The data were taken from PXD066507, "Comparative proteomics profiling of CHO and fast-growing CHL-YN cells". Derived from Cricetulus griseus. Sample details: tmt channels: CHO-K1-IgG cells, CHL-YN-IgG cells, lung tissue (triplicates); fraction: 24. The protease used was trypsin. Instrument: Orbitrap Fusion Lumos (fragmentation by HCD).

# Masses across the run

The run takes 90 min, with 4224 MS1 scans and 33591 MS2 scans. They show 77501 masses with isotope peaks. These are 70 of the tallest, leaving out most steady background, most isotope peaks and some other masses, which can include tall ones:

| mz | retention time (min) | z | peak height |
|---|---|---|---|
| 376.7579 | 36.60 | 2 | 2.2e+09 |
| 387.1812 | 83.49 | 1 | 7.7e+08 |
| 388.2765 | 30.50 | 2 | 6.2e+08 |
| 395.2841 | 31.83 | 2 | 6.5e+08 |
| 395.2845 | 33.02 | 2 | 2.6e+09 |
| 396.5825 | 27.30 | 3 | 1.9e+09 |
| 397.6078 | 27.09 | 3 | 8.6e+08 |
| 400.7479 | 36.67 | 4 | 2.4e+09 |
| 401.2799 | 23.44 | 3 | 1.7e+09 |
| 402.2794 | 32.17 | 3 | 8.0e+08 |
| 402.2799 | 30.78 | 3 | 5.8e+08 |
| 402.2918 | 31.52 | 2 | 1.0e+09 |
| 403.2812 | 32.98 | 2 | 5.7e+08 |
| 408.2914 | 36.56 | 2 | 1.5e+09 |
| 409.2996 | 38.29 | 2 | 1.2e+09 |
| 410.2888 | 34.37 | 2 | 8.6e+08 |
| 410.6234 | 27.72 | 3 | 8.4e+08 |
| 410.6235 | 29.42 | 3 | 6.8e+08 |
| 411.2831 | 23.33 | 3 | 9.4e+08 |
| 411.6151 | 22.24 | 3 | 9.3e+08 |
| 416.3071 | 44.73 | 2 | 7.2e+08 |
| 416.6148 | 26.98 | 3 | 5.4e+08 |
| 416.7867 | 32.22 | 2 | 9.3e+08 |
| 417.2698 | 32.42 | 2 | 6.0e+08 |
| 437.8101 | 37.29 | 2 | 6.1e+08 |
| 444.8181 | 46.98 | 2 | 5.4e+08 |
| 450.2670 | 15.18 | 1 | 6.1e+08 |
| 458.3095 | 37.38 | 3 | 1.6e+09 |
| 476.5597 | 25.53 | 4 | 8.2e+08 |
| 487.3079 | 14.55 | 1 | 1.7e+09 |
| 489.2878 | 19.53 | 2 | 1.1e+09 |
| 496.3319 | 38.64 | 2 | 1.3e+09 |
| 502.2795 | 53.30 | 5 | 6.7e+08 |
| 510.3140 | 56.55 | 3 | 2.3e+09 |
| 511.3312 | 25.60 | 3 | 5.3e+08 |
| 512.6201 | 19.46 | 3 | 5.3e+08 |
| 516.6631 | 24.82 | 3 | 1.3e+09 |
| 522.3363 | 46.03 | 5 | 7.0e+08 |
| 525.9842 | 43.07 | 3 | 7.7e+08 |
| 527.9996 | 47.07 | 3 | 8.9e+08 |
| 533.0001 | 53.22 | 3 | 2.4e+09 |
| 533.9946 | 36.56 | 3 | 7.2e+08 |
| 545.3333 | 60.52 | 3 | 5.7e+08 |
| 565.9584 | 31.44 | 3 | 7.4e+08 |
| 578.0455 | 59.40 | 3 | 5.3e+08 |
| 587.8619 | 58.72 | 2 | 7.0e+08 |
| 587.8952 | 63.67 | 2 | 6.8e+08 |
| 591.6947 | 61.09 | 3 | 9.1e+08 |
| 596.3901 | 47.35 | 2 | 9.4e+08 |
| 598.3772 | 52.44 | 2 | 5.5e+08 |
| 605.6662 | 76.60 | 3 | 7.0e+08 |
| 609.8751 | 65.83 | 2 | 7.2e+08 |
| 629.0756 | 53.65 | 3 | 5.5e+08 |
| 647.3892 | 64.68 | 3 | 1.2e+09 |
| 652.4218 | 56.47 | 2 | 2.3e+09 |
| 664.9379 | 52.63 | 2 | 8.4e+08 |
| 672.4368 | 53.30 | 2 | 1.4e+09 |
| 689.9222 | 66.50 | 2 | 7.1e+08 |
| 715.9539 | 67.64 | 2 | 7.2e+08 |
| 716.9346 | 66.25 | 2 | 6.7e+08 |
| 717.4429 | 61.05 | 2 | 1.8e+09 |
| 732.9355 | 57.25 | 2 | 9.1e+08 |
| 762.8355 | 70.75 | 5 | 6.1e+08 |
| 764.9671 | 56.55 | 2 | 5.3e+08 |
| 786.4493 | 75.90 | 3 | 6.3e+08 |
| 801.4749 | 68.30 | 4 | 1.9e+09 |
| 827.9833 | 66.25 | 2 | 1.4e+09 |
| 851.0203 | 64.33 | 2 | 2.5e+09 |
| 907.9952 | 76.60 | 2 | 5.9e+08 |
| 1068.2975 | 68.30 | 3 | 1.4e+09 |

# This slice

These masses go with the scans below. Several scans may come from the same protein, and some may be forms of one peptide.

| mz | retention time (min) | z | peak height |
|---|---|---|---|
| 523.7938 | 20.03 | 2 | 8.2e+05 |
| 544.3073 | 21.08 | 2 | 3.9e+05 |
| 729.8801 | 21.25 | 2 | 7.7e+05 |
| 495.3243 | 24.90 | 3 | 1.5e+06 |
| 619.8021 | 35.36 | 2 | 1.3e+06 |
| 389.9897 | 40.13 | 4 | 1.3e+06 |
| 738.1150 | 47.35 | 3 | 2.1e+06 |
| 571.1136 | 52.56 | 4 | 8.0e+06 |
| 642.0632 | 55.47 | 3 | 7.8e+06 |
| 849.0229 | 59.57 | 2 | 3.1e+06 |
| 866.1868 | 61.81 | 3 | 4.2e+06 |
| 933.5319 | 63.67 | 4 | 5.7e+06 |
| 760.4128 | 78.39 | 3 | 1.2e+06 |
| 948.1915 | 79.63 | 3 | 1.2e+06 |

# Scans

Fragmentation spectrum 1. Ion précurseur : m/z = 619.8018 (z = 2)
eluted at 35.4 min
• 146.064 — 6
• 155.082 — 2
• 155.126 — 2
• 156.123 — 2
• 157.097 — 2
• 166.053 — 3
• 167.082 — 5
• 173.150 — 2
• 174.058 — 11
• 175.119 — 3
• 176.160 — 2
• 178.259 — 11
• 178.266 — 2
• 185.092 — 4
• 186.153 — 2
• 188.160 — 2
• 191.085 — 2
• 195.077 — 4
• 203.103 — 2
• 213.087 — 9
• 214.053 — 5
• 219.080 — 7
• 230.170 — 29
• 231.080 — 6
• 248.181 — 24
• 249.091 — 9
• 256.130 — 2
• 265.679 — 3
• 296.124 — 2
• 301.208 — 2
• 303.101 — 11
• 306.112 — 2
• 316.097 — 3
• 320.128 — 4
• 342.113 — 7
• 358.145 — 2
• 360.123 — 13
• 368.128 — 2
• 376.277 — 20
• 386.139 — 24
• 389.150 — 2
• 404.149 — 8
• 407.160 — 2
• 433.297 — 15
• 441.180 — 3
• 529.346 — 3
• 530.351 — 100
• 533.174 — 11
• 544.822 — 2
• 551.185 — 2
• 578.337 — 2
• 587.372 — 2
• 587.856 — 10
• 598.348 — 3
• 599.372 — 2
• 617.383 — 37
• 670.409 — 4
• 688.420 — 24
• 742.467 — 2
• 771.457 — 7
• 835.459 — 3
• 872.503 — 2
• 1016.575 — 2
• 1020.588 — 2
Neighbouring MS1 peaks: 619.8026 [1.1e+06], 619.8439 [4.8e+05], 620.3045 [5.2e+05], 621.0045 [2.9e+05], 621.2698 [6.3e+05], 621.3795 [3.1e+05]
Proposed peptide: (ac)-METM(ox)ASPGK(tmt), 99%
Source protein: Importin subunit alpha (Kpna6, G3H951)
Marked peaks: 530.351 is y3; 617.383 is y4; 230.170 is tag ion; 688.420 is y5; 386.139 is b3-H2O; 376.277 is y1; 433.297 is y2; 303.101 is b2; 174.058 is b1; 533.174 is b4-H2O; 249.091 is internal TM(ox); 404.149 is b3; 771.457 is y6-CH4SO; 219.080 is internal M(ox)A; 146.064 is a1; 231.080 is internal TM(ox)-H2O; 167.082 is internal SP-H2O; 320.128 is internal TM(ox)A; 185.092 is internal SP; 670.409 is y5-H2O; 835.459 is y6; 155.082 is internal PG; 599.372 is y4-H2O; 157.097 is internal SP-CO; 191.085 is internal M(ox)A-CO; 872.503 is y7-CH4SO; 551.185 is b4; 407.160 is internal TM(ox)AS; 256.130 is internal ASP; 306.112 is internal M(ox)AS

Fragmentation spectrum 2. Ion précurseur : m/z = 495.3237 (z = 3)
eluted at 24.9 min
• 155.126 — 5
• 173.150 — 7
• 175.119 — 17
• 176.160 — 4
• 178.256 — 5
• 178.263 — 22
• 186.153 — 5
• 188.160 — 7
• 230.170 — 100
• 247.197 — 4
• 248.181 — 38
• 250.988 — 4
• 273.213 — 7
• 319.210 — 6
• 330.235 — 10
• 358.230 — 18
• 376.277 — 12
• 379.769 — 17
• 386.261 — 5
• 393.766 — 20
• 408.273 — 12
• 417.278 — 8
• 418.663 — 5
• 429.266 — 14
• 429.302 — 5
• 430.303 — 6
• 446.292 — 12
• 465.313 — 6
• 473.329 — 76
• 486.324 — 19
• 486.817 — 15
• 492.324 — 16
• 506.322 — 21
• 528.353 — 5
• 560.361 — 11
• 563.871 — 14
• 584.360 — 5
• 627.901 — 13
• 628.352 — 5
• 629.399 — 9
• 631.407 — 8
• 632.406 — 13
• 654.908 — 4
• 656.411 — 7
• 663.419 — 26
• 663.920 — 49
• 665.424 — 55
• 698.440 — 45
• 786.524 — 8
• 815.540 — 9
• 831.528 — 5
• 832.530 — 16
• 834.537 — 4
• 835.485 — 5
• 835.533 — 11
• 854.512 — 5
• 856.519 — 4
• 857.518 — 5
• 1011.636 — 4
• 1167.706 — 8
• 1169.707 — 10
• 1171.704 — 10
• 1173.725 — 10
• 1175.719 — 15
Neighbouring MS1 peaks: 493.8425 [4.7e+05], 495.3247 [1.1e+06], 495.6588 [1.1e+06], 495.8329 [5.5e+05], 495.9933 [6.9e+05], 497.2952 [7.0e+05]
Proposed peptide: (tmt)-QAK(tmt)PQPK(tmt), 99%
Source protein: Receptor-interacting serine/threonine-protein kinase 1 (Ripk1, A0A8C2QHS8)
Marked peaks: 230.170 is tag ion; 473.329 is y2; 698.440 is y4; 506.322 is b5²⁺; 393.766 is b3²⁺; 358.230 is b1; 429.266 is b2; 563.871 is y6²⁺; 376.277 is y1; 330.235 is a1; 786.524 is b3; 584.360 is y3-NH3; 528.353 is y5²⁺; 1011.636 is b5

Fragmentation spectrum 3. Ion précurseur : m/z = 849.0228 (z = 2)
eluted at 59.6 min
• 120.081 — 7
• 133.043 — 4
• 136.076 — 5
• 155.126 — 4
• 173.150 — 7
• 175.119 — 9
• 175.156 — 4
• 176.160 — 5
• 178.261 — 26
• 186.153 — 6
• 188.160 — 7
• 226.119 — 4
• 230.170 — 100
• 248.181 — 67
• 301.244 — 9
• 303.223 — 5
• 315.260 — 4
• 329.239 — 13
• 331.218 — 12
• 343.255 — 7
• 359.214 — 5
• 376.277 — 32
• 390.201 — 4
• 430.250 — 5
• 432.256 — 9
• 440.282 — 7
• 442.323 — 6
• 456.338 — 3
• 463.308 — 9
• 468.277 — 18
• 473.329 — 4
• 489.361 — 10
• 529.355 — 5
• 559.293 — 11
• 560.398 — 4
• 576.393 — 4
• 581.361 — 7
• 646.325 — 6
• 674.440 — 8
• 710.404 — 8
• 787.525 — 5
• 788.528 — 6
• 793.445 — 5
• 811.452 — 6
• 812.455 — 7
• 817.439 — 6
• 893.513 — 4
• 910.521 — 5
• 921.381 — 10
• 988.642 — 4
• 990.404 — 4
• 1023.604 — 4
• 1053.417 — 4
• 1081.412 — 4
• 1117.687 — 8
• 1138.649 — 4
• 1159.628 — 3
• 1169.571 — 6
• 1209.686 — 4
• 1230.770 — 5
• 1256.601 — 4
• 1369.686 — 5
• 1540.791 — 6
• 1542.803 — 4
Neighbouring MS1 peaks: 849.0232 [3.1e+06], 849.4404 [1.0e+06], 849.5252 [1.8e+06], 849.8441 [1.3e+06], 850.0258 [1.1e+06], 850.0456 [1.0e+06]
Proposed peptide: (tmt)-THIETVINALK(tmt), 99%
Source protein: AP-2 complex subunit alpha (Ap2a2, A0A9J7JKZ4)
Marked peaks: 230.170 is tag ion; 376.277 is y1; 468.277 is b2; 331.218 is b1; 489.361 is y2; 710.404 is b4; 674.440 is y4; 581.361 is b3; 440.282 is a2; 811.452 is b5; 787.525 is y5; 303.223 is a1; 910.521 is b6; 793.445 is b5-H2O; 560.398 is y3; 1023.604 is b7

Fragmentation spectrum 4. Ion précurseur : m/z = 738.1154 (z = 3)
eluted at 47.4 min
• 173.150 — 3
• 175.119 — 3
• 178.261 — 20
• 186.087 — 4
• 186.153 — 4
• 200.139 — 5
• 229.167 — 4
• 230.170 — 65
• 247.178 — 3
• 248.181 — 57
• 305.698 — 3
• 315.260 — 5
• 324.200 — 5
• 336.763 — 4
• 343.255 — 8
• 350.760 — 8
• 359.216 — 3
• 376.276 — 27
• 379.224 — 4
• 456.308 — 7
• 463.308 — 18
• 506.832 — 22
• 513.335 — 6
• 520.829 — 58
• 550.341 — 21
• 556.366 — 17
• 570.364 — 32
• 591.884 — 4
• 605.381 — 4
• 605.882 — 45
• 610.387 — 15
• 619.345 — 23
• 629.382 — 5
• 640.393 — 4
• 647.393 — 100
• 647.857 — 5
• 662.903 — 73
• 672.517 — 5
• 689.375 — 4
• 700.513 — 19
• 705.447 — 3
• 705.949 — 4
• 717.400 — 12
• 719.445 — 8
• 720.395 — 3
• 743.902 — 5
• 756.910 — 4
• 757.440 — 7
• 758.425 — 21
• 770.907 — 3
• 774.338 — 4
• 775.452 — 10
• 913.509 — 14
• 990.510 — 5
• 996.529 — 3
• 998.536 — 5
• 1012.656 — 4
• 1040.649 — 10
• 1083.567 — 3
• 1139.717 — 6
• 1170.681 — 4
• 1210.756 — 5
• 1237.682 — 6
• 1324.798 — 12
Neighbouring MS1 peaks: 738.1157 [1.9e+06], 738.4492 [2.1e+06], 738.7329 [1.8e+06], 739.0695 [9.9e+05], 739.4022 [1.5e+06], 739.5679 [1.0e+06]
Proposed peptide: (tmt)-LK(tmt)PNEVANIQPSSK(tmt), 99%
Source protein: PAX-interacting protein 1 (A0A8C2MJM1)
Marked peaks: 647.393 is y4; 662.903 is b8²⁺; 230.170 is tag ion; 520.829 is b5²⁺; 605.882 is b7²⁺; 570.364 is b6²⁺; 376.276 is y1; 758.425 is y5-NH3; 550.341 is y3; 700.513 is b2; 463.308 is y2; 1324.798 is b8; 1040.649 is b5; 775.452 is y5; 350.760 is b2²⁺; 719.445 is b9²⁺; 343.255 is b1; 456.308 is b4²⁺; 757.440 is y5-H2O; 1139.717 is b6; 1210.756 is b7; 324.200 is y4²⁺; 315.260 is a1; 629.382 is y4-H2O; 672.517 is a2; 379.224 is y5-H2O²⁺; 1012.656 is a5; 756.910 is y12²⁺; 186.087 is internal AN

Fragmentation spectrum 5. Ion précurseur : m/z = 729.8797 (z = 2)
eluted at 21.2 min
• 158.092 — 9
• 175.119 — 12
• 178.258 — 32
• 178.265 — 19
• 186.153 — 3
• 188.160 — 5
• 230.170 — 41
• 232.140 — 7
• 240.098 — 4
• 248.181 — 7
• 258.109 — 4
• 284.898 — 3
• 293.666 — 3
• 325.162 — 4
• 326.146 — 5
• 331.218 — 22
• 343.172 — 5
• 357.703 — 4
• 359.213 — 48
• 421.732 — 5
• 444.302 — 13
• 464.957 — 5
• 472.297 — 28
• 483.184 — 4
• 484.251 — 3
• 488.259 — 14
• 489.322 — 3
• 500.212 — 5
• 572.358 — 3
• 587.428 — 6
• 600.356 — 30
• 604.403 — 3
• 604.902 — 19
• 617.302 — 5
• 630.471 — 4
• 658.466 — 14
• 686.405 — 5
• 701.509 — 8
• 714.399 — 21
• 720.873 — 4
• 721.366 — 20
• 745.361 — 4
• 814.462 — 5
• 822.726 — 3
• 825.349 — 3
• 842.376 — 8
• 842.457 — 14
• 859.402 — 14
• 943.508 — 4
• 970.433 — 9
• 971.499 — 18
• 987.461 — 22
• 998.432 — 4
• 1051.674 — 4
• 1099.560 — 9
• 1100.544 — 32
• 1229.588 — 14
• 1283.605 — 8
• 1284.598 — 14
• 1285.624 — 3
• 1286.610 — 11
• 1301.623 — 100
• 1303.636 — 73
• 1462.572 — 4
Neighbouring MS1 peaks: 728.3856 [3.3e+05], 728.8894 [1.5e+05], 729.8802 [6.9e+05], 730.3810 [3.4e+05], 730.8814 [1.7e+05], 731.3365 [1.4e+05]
Proposed peptide: (tmt)-EIQNQEQQGR, 99%
Source protein: Titin (I79_007374, G3HAC6)
Marked peaks: 359.213 is b1; 230.170 is tag ion; 1100.544 is y9; 600.356 is b3; 472.297 is b2; 331.218 is a1; 987.461 is y8; 714.399 is b4; 721.366 is prec-NH3²⁺; 971.499 is b6; 842.457 is b5; 488.259 is y4; 859.402 is y7; 444.302 is a2; 175.119 is y1; 158.092 is y1-NH3; 970.433 is y8-NH3; 1099.560 is b7; 842.376 is y7-NH3; 232.140 is y2; 617.302 is y5; 814.462 is a5; 343.172 is y3-NH3; 686.405 is a4; 500.212 is internal QNQE; 720.873 is prec-H2O²⁺; 745.361 is y6; 240.098 is internal QE-H2O; 943.508 is a6; 258.109 is internal QE; 572.358 is a3; 484.251 is internal IQNQ

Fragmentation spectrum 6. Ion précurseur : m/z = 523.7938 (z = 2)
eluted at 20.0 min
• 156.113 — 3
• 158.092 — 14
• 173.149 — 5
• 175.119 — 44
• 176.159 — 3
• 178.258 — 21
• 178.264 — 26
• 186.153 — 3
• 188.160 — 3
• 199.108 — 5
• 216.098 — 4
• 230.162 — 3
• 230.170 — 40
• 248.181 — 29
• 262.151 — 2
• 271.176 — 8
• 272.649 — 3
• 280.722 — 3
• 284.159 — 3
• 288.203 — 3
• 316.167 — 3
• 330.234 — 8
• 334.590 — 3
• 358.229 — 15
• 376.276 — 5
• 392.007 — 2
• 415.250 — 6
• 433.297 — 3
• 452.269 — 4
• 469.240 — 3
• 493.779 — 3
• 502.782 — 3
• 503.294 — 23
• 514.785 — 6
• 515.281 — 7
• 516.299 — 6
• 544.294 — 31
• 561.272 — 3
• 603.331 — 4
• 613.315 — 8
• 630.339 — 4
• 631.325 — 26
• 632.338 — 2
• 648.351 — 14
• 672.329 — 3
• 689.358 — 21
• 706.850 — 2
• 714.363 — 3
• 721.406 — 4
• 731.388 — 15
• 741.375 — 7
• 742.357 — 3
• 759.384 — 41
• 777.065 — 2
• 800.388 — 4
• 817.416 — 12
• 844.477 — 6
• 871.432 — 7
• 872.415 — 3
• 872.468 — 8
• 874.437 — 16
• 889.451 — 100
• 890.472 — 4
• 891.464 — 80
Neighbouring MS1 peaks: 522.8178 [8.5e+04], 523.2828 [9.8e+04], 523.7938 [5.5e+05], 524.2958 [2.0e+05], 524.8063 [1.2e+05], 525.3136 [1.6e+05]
Proposed peptide: (tmt)-QGESQLR, 98%
Source protein: Titin (I79_007374, G3HAC6)
Marked peaks: 175.119 is y1; 759.384 is b5; 230.170 is tag ion; 544.294 is b3; 631.325 is b4; 503.294 is y4; 689.358 is y6; 358.229 is b1; 731.388 is a5; 158.092 is y1-NH3; 271.176 is y2-NH3; 613.315 is b4-H2O; 872.468 is b6; 330.234 is a1; 515.281 is prec-NH3²⁺; 741.375 is b5-H2O; 514.785 is prec-H2O²⁺; 844.477 is a6; 516.299 is a3; 415.250 is b2; 603.331 is a4; 288.203 is y2; 672.329 is y6-NH3; 742.357 is b5-NH3; 632.338 is y5

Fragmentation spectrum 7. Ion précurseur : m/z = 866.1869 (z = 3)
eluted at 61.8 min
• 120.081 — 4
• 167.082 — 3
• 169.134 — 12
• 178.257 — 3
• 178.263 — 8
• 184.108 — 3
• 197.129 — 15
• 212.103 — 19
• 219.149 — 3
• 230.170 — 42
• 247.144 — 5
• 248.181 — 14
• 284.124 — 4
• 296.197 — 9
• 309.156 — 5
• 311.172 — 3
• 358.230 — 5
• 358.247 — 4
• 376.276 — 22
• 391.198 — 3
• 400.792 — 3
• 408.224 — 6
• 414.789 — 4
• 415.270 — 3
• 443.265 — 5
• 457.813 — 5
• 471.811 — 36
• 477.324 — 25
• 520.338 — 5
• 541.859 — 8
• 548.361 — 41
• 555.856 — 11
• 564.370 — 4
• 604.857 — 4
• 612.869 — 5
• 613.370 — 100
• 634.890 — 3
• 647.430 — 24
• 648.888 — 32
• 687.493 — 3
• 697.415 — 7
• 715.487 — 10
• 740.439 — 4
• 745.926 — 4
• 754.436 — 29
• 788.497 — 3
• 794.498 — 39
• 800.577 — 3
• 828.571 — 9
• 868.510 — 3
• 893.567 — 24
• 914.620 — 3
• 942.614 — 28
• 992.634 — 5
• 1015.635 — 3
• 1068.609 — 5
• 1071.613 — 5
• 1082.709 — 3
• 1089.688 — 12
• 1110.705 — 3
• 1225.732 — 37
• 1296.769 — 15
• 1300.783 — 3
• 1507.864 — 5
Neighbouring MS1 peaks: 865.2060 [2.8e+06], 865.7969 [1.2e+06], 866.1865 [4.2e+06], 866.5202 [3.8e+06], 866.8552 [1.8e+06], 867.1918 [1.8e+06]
Proposed peptide: (tmt)-QK(tmt)LNPADAPNPVVFVATK(tmt), 99%
Source protein: Metastasis-associated gene family, member 2 (Mta2, A0A061I8L9)
Marked peaks: 613.370 is b7²⁺; 230.170 is tag ion; 548.361 is y3; 794.498 is y5; 1225.732 is b7; 471.811 is b4²⁺; 648.888 is b8²⁺; 754.436 is b10²⁺; 942.614 is b4; 477.324 is y2; 647.430 is y4; 893.567 is y6; 376.276 is y1; 212.103 is internal NP; 1296.769 is b8; 197.129 is internal PV; 169.134 is internal PV-CO; 1089.688 is y8; 555.856 is b6²⁺; 715.487 is b2; 296.197 is internal PVV; 828.571 is b3; 697.415 is b9²⁺; 408.224 is internal PNPV; 520.338 is b5²⁺; 309.156 is internal PNP; 358.230 is b1; 443.265 is internal PVVF; 247.144 is internal VF; 1507.864 is b10; 992.634 is y7; 284.124 is internal PAD; 745.926 is b10-NH3²⁺; 604.857 is b7-NH3²⁺; 120.081 is F immonium; 358.247 is b2²⁺; 414.789 is b3²⁺; 219.149 is internal VF-CO; 1110.705 is b6; 184.108 is internal NP-CO; 800.577 is a3; 914.620 is a4; 687.493 is a2; 1082.709 is a6; 311.172 is internal NPV; 1300.783 is y10

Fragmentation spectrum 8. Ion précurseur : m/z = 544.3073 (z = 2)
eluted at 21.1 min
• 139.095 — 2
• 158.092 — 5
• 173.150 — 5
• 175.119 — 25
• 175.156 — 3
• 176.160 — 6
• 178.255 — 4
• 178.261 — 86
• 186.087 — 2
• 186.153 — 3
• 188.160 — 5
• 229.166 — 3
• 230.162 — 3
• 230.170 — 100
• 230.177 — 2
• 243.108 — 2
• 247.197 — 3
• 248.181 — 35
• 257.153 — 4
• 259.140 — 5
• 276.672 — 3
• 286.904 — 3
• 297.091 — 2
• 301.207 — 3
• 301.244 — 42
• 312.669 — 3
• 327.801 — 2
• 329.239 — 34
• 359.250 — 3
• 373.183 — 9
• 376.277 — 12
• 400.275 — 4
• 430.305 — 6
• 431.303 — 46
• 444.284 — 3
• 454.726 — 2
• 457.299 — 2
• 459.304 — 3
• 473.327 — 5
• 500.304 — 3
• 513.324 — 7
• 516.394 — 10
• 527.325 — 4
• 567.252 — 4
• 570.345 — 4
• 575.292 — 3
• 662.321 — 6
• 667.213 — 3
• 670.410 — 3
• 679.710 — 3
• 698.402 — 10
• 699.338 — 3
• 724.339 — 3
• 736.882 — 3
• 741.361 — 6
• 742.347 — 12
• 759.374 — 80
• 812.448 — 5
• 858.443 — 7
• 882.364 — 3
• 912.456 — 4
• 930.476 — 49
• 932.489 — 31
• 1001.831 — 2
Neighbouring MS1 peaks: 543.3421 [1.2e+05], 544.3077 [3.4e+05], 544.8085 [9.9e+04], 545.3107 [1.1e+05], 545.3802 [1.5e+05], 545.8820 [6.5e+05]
Proposed peptide: (tmt)-VPSGQNTR, 99%
Source protein: Titin (I79_007374, G3HAC6)
Marked peaks: 230.170 is tag ion; 759.374 is y7; 301.244 is a1; 329.239 is b1; 175.119 is y1; 742.347 is y7-NH3; 698.402 is b5; 373.183 is y3-NH3; 513.324 is b3; 662.321 is y6; 741.361 is y7-H2O; 812.448 is b6; 259.140 is y2-NH3; 158.092 is y1-NH3; 570.345 is b4; 670.410 is a5; 575.292 is y5

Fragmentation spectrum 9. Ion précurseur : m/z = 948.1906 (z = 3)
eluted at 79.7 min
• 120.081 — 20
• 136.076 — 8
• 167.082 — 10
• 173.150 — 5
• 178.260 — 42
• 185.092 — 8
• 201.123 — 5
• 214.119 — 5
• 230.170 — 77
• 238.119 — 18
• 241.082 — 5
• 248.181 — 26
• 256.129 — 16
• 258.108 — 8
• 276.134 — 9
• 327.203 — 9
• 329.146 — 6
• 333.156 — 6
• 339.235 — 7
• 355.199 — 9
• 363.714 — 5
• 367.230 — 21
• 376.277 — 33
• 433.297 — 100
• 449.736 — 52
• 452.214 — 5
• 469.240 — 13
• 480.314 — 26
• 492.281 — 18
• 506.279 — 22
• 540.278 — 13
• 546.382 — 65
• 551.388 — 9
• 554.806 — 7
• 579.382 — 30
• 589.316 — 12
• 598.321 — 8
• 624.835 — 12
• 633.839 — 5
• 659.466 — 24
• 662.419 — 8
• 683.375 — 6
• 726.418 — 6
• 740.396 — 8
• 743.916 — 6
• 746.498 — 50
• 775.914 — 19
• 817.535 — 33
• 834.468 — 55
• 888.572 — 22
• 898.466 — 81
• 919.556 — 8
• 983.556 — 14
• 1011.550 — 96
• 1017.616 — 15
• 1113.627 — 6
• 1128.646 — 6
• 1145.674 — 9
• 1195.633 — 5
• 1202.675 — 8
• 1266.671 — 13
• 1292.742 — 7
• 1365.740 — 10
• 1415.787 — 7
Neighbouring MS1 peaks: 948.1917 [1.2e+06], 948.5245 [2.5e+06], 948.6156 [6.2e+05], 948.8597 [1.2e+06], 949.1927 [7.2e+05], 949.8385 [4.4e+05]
Proposed peptide: (tmt)-HLVM(ox)GDIPSAVNAFQEAASLLGK(tmt), 99%
Source protein: Nuclear autoantigenic sperm protein (Nasp, A0A8C2QDE0)
Marked peaks: 433.297 is y2; 1011.550 is b7; 898.466 is b6; 230.170 is tag ion; 546.382 is y3; 834.468 is b6-CH4SO; 449.736 is b6²⁺; 746.498 is y5; 376.277 is y1; 817.535 is y6; 579.382 is b3; 480.314 is b2; 659.466 is y4; 888.572 is y7; 506.279 is b7²⁺; 367.230 is b1; 120.081 is F immonium; 775.914 is b13²⁺; 238.119 is internal PSA-H2O; 256.129 is internal PSA; 1017.616 is y8; 983.556 is a7; 540.278 is internal PSAVNA; 469.240 is internal PSAVN; 1266.671 is b10; 624.835 is b10-H2O²⁺; 589.316 is b9-H2O²⁺; 1365.740 is b11; 167.082 is internal PS-H2O; 551.388 is a3; 1145.674 is y9; 276.134 is internal FQ; 355.199 is internal PSAV; 598.321 is b9²⁺; 740.396 is b12²⁺; 1202.675 is b10-CH4SO; 185.092 is internal PS; 258.108 is internal QE; 662.419 is b4-CH4SO; 1292.742 is y10; 1415.787 is b12-CH4SO; 554.806 is b8²⁺; 339.235 is a1; 683.375 is b11²⁺; 329.146 is internal QEA; 333.156 is internal NAF; 1128.646 is y9-NH3; 726.418 is b4; 201.123 is internal SL; 363.714 is b4²⁺; 214.119 is internal VN; 1195.633 is b9; 633.839 is b10²⁺

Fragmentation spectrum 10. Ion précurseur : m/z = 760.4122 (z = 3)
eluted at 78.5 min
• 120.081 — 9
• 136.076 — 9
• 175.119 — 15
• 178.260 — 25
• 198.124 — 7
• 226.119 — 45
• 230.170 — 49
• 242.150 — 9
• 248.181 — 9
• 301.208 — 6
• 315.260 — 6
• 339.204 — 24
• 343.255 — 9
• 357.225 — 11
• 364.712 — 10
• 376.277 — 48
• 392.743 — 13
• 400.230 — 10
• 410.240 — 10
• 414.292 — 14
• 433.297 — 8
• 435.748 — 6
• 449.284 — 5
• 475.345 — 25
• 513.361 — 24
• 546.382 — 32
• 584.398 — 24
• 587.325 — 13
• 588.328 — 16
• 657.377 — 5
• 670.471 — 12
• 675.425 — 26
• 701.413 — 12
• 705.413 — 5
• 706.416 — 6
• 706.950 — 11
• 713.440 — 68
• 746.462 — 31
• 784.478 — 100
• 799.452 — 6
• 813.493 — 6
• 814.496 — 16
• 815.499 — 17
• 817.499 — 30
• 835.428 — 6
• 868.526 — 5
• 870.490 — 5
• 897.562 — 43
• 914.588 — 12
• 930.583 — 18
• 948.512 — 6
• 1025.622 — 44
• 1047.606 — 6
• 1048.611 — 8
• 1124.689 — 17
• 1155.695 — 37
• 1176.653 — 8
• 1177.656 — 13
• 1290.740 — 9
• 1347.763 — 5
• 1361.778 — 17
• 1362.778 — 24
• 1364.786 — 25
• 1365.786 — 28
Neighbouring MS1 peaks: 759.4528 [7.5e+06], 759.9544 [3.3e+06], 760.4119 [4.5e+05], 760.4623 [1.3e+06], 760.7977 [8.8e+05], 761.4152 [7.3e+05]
Proposed peptide: (tmt)-ADLQAAAAQYVLALTGSSSGR, 90%
Source protein: Protein HGH1 homolog (Hgh1, A0A3L7I2W2)
Marked peaks: 230.170 is tag ion; 175.119 is y1; 136.076 is Y immonium; 799.452 is b6; 948.512 is y10; 835.428 is y9; 301.208 is b1; 657.377 is b4; 870.490 is b7
Looks chimeric with: (tmt)-ALVAEALQVPQLAAEAVK(tmt), charge 3, m/z 760.46; its peaks: 376.277 is y1; 414.292 is b2; 475.345 is y2; 513.361 is b3; 546.382 is y3; 584.398 is b4; 675.425 is y4; 713.440 is b5; 746.462 is y5; 784.478 is b6; 817.499 is y6; 897.562 is b7; 930.583 is y7; 1025.622 is b8; 1124.689 is b9; 1155.695 is y9

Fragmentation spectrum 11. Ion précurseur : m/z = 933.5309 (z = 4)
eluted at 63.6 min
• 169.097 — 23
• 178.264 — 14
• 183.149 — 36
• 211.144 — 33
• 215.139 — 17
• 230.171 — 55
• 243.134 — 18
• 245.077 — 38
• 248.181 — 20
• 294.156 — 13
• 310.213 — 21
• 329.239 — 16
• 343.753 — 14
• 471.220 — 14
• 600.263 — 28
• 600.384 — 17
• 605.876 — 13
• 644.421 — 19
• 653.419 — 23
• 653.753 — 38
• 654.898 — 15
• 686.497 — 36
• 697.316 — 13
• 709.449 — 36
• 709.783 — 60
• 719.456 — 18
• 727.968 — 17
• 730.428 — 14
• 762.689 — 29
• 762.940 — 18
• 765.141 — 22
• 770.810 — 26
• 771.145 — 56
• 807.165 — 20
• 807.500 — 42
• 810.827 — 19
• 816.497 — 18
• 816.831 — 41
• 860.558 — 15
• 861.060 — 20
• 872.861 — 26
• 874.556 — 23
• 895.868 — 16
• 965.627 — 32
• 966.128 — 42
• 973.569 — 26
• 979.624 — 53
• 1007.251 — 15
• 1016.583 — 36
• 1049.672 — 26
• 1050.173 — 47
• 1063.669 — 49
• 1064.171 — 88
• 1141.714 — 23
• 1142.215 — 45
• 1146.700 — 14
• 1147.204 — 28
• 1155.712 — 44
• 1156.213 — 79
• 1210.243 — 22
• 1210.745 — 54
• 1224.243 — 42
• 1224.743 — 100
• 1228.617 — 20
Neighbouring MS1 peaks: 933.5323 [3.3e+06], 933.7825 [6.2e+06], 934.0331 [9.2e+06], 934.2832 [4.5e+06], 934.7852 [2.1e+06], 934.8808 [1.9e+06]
Proposed peptide: (tmt)-VK(tmt)PTLMAVRPPVPLPAPSHPASTNEPIVLED, 90%
Source protein: Metastasis-associated gene family, member 2 (Mta2, A0A061I8L9)
Marked peaks: 1224.743 is b19²⁺ isotope; 1064.171 is b16²⁺ isotope; 1156.213 is b18²⁺ isotope; 709.783 is b16³⁺ isotope; 771.145 is b18³⁺ isotope; 230.171 is tag ion; 979.624 is b14²⁺; 1063.669 is b16²⁺; 1155.712 is b18²⁺; 1224.243 is b19²⁺; 816.831 is b19³⁺ isotope; 245.077 is y2-H2O; 653.753 is b14³⁺ isotope; 709.449 is b16³⁺; 686.497 is b2; 600.263 is internal PASTNE; 1147.204 is b18-NH3²⁺; 770.810 is b18³⁺; 653.419 is b14³⁺; 874.556 is b12²⁺; 310.213 is internal VPL; 816.497 is b19³⁺; 719.456 is b9-NH3²⁺; 727.968 is b9²⁺; 600.384 is b7²⁺; 329.239 is b1; 343.753 is b2²⁺; 1146.700 is b18-H2O²⁺; 471.220 is internal PASTN

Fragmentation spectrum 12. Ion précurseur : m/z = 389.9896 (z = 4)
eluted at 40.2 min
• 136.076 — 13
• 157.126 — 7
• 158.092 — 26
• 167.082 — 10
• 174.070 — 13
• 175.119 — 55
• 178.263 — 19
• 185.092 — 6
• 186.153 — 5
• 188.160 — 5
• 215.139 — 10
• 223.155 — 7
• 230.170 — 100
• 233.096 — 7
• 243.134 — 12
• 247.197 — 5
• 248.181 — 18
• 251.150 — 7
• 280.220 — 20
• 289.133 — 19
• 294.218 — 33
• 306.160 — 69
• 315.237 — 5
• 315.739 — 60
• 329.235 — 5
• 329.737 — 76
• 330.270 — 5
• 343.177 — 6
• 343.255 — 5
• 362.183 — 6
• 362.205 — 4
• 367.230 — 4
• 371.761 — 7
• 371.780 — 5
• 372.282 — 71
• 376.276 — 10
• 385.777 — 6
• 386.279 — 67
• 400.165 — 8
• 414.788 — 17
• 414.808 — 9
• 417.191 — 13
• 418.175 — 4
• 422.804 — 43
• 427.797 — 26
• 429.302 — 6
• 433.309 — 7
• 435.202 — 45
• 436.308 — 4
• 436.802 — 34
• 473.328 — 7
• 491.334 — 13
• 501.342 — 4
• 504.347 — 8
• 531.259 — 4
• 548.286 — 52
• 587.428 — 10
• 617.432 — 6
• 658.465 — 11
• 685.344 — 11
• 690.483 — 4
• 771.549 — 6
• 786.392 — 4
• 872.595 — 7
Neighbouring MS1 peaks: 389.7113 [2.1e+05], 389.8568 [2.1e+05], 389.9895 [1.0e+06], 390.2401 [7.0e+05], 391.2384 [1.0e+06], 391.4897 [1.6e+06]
Proposed peptide: (tmt)-K(tmt)ALTHLEMR, 99%
Source protein: Metastasis-associated gene family, member 2 (Mta2, A0A061I8L9)
Marked peaks: 230.170 is tag ion; 329.737 is b2²⁺; 306.160 is y2; 386.279 is b3²⁺; 175.119 is y1; 548.286 is y4; 435.202 is y3; 436.802 is b4²⁺; 294.218 is b1²⁺; 427.797 is b4-H2O²⁺; 158.092 is y1-NH3; 289.133 is y2-NH3; 417.191 is y3-H2O; 243.134 is internal LE; 685.344 is y5; 658.465 is b2; 587.428 is b1; 215.139 is internal LT; 872.595 is b4; 223.155 is internal HL-CO; 251.150 is internal HL; 343.177 is y5²⁺; 771.549 is b3; 786.392 is y6; 531.259 is y4-NH3; 418.175 is y3-NH3

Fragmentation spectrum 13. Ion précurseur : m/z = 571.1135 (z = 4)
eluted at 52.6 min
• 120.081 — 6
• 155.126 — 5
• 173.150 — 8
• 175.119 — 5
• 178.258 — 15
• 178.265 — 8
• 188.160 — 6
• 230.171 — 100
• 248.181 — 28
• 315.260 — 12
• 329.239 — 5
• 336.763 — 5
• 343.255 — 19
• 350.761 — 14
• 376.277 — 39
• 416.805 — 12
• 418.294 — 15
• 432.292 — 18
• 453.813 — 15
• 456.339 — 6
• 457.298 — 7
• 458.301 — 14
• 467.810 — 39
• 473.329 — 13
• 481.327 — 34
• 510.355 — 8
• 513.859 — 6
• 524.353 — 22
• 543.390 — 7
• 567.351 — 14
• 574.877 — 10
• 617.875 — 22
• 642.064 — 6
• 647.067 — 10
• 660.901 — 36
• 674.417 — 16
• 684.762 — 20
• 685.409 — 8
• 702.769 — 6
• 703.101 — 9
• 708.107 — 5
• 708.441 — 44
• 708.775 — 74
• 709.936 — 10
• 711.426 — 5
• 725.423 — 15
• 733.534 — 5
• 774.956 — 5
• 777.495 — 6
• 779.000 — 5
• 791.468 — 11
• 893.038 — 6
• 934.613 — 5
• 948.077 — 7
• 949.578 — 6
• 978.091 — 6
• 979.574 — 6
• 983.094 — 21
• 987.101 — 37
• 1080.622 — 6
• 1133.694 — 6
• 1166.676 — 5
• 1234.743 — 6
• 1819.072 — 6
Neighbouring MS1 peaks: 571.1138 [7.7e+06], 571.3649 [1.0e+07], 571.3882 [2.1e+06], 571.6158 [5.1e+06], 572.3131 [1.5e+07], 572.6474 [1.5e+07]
Proposed peptide: (tmt)-LK(tmt)YALTGDEVK(tmt)K(tmt), 50% or (tmt)-IK(tmt)YALTGDEVK(tmt)K(tmt), 50%
Source protein: Small ribosomal subunit protein eS4 (RPS4, P47961)
Marked peaks for the leading candidate: 230.171 is tag ion; 467.810 is b4²⁺; 376.277 is y1; 660.901 is b8²⁺; 481.327 is y4²⁺; 617.875 is y7²⁺; 524.353 is b5²⁺; 343.255 is b1; 432.292 is b3²⁺; 674.417 is y8²⁺; 725.423 is b9²⁺; 567.351 is y6²⁺; 350.761 is b2²⁺; 315.260 is a1; 416.805 is y3²⁺; 791.468 is y10²⁺; 647.067 is y11³⁺; 574.877 is b6²⁺; 709.936 is y9²⁺; 1234.743 is y7; 1133.694 is y6; 733.534 is y2; 774.956 is b10²⁺; 934.613 is b4

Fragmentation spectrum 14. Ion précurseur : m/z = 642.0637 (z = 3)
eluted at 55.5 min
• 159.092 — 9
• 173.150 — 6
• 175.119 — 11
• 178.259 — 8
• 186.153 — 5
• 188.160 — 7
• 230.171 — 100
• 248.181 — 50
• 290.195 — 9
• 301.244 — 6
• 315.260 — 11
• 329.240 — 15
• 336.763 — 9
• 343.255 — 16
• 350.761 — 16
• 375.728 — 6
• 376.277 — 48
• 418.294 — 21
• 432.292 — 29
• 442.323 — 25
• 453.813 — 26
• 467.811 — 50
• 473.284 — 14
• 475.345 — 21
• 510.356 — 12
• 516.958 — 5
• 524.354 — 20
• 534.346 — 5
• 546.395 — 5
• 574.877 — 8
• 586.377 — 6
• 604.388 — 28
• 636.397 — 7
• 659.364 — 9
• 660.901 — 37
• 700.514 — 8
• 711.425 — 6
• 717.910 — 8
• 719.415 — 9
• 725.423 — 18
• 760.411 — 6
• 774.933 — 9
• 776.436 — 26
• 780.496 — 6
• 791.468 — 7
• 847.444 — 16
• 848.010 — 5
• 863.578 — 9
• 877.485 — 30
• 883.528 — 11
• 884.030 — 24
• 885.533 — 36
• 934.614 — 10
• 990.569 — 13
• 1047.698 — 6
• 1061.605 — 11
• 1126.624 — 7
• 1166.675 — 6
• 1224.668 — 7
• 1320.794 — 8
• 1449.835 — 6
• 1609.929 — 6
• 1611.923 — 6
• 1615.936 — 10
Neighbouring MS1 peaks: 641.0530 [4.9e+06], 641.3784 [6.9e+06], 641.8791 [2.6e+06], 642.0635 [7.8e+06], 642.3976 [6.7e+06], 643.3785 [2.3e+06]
Proposed peptide: (tmt)-LK(tmt)YALTGDEVK(tmt), 50% or (tmt)-IK(tmt)YALTGDEVK(tmt), 50%
Source protein: Small ribosomal subunit protein eS4 (RPS4, P47961)
Marked peaks for the leading candidate: 230.171 is tag ion; 467.811 is b4²⁺; 376.277 is y1; 660.901 is b8²⁺; 877.485 is y6; 432.292 is b3²⁺; 604.388 is y3; 776.436 is y5; 475.345 is y2; 524.354 is b5²⁺; 725.423 is b9²⁺; 343.255 is b1; 350.761 is b2²⁺; 990.569 is y7; 1061.605 is y8; 315.260 is a1; 934.614 is b4; 719.415 is y4; 863.578 is b3; 574.877 is b6²⁺; 1320.794 is b8; 700.514 is b2; 1224.668 is y9; 791.468 is y10²⁺; 586.377 is y3-H2O; 1047.698 is b5; 1449.835 is b9

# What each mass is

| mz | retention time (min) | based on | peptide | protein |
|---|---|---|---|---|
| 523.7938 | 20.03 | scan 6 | (tmt)-QGESQLR | Titin (G3HAC6) |
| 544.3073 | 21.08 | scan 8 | (tmt)-VPSGQNTR | Titin (G3HAC6) |
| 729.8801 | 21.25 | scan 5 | (tmt)-EIQNQEQQGR | Titin (G3HAC6) |
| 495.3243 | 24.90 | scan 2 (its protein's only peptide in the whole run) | (tmt)-QAK(tmt)PQPK(tmt) | Ripk1 (rests on one peptide) |
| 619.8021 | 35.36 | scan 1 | (ac)-METM(ox)ASPGK(tmt) | Kpna6 |
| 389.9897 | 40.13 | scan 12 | (tmt)-K(tmt)ALTHLEMR | Mta2 |
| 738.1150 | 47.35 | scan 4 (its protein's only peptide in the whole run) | (tmt)-LK(tmt)PNEVANIQPSSK(tmt) | PAX-interacting protein 1 (A0A8C2MJM1) (rests on one peptide) |
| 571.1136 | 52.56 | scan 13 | (tmt)-LK(tmt)YALTGDEVK(tmt)K(tmt) (I or L uncertain) | RPS4 |
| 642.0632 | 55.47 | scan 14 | (tmt)-LK(tmt)YALTGDEVK(tmt) (I or L uncertain) | RPS4 |
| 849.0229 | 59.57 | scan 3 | (tmt)-THIETVINALK(tmt) | Ap2a2 |
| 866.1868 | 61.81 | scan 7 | (tmt)-QK(tmt)LNPADAPNPVVFVATK(tmt) | Mta2 |
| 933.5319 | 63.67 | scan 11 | (tmt)-VK(tmt)PTLMAVRPPVPLPAPSHPASTNEPIVLED | Mta2 |
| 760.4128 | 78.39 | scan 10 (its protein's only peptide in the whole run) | (tmt)-ADLQAAAAQYVLALTGSSSGR | Hgh1 (rests on one peptide) |
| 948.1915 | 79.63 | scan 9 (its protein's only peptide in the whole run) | (tmt)-HLVM(ox)GDIPSAVNAFQEAASLLGK(tmt) | Nasp (rests on one peptide) |

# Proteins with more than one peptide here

- Scans 5, 6 and 8: 3 peptides of Titin (I79_007374, G3HAC6). These scans cover residues 17461-17467, 34971-34978 and 35970-35979 of its 36026 residues.
- Scans 7, 11 and 12: 3 peptides of Metastasis-associated gene family, member 2 (Mta2, A0A061I8L9). These scans cover residues 594-611, 618-626 and 638-668 of its 668 residues.
- Scans 13 and 14: 2 peptides of Small ribosomal subunit protein eS4 (RPS4, P47961). These scans cover residues 52-63 of its 263 residues.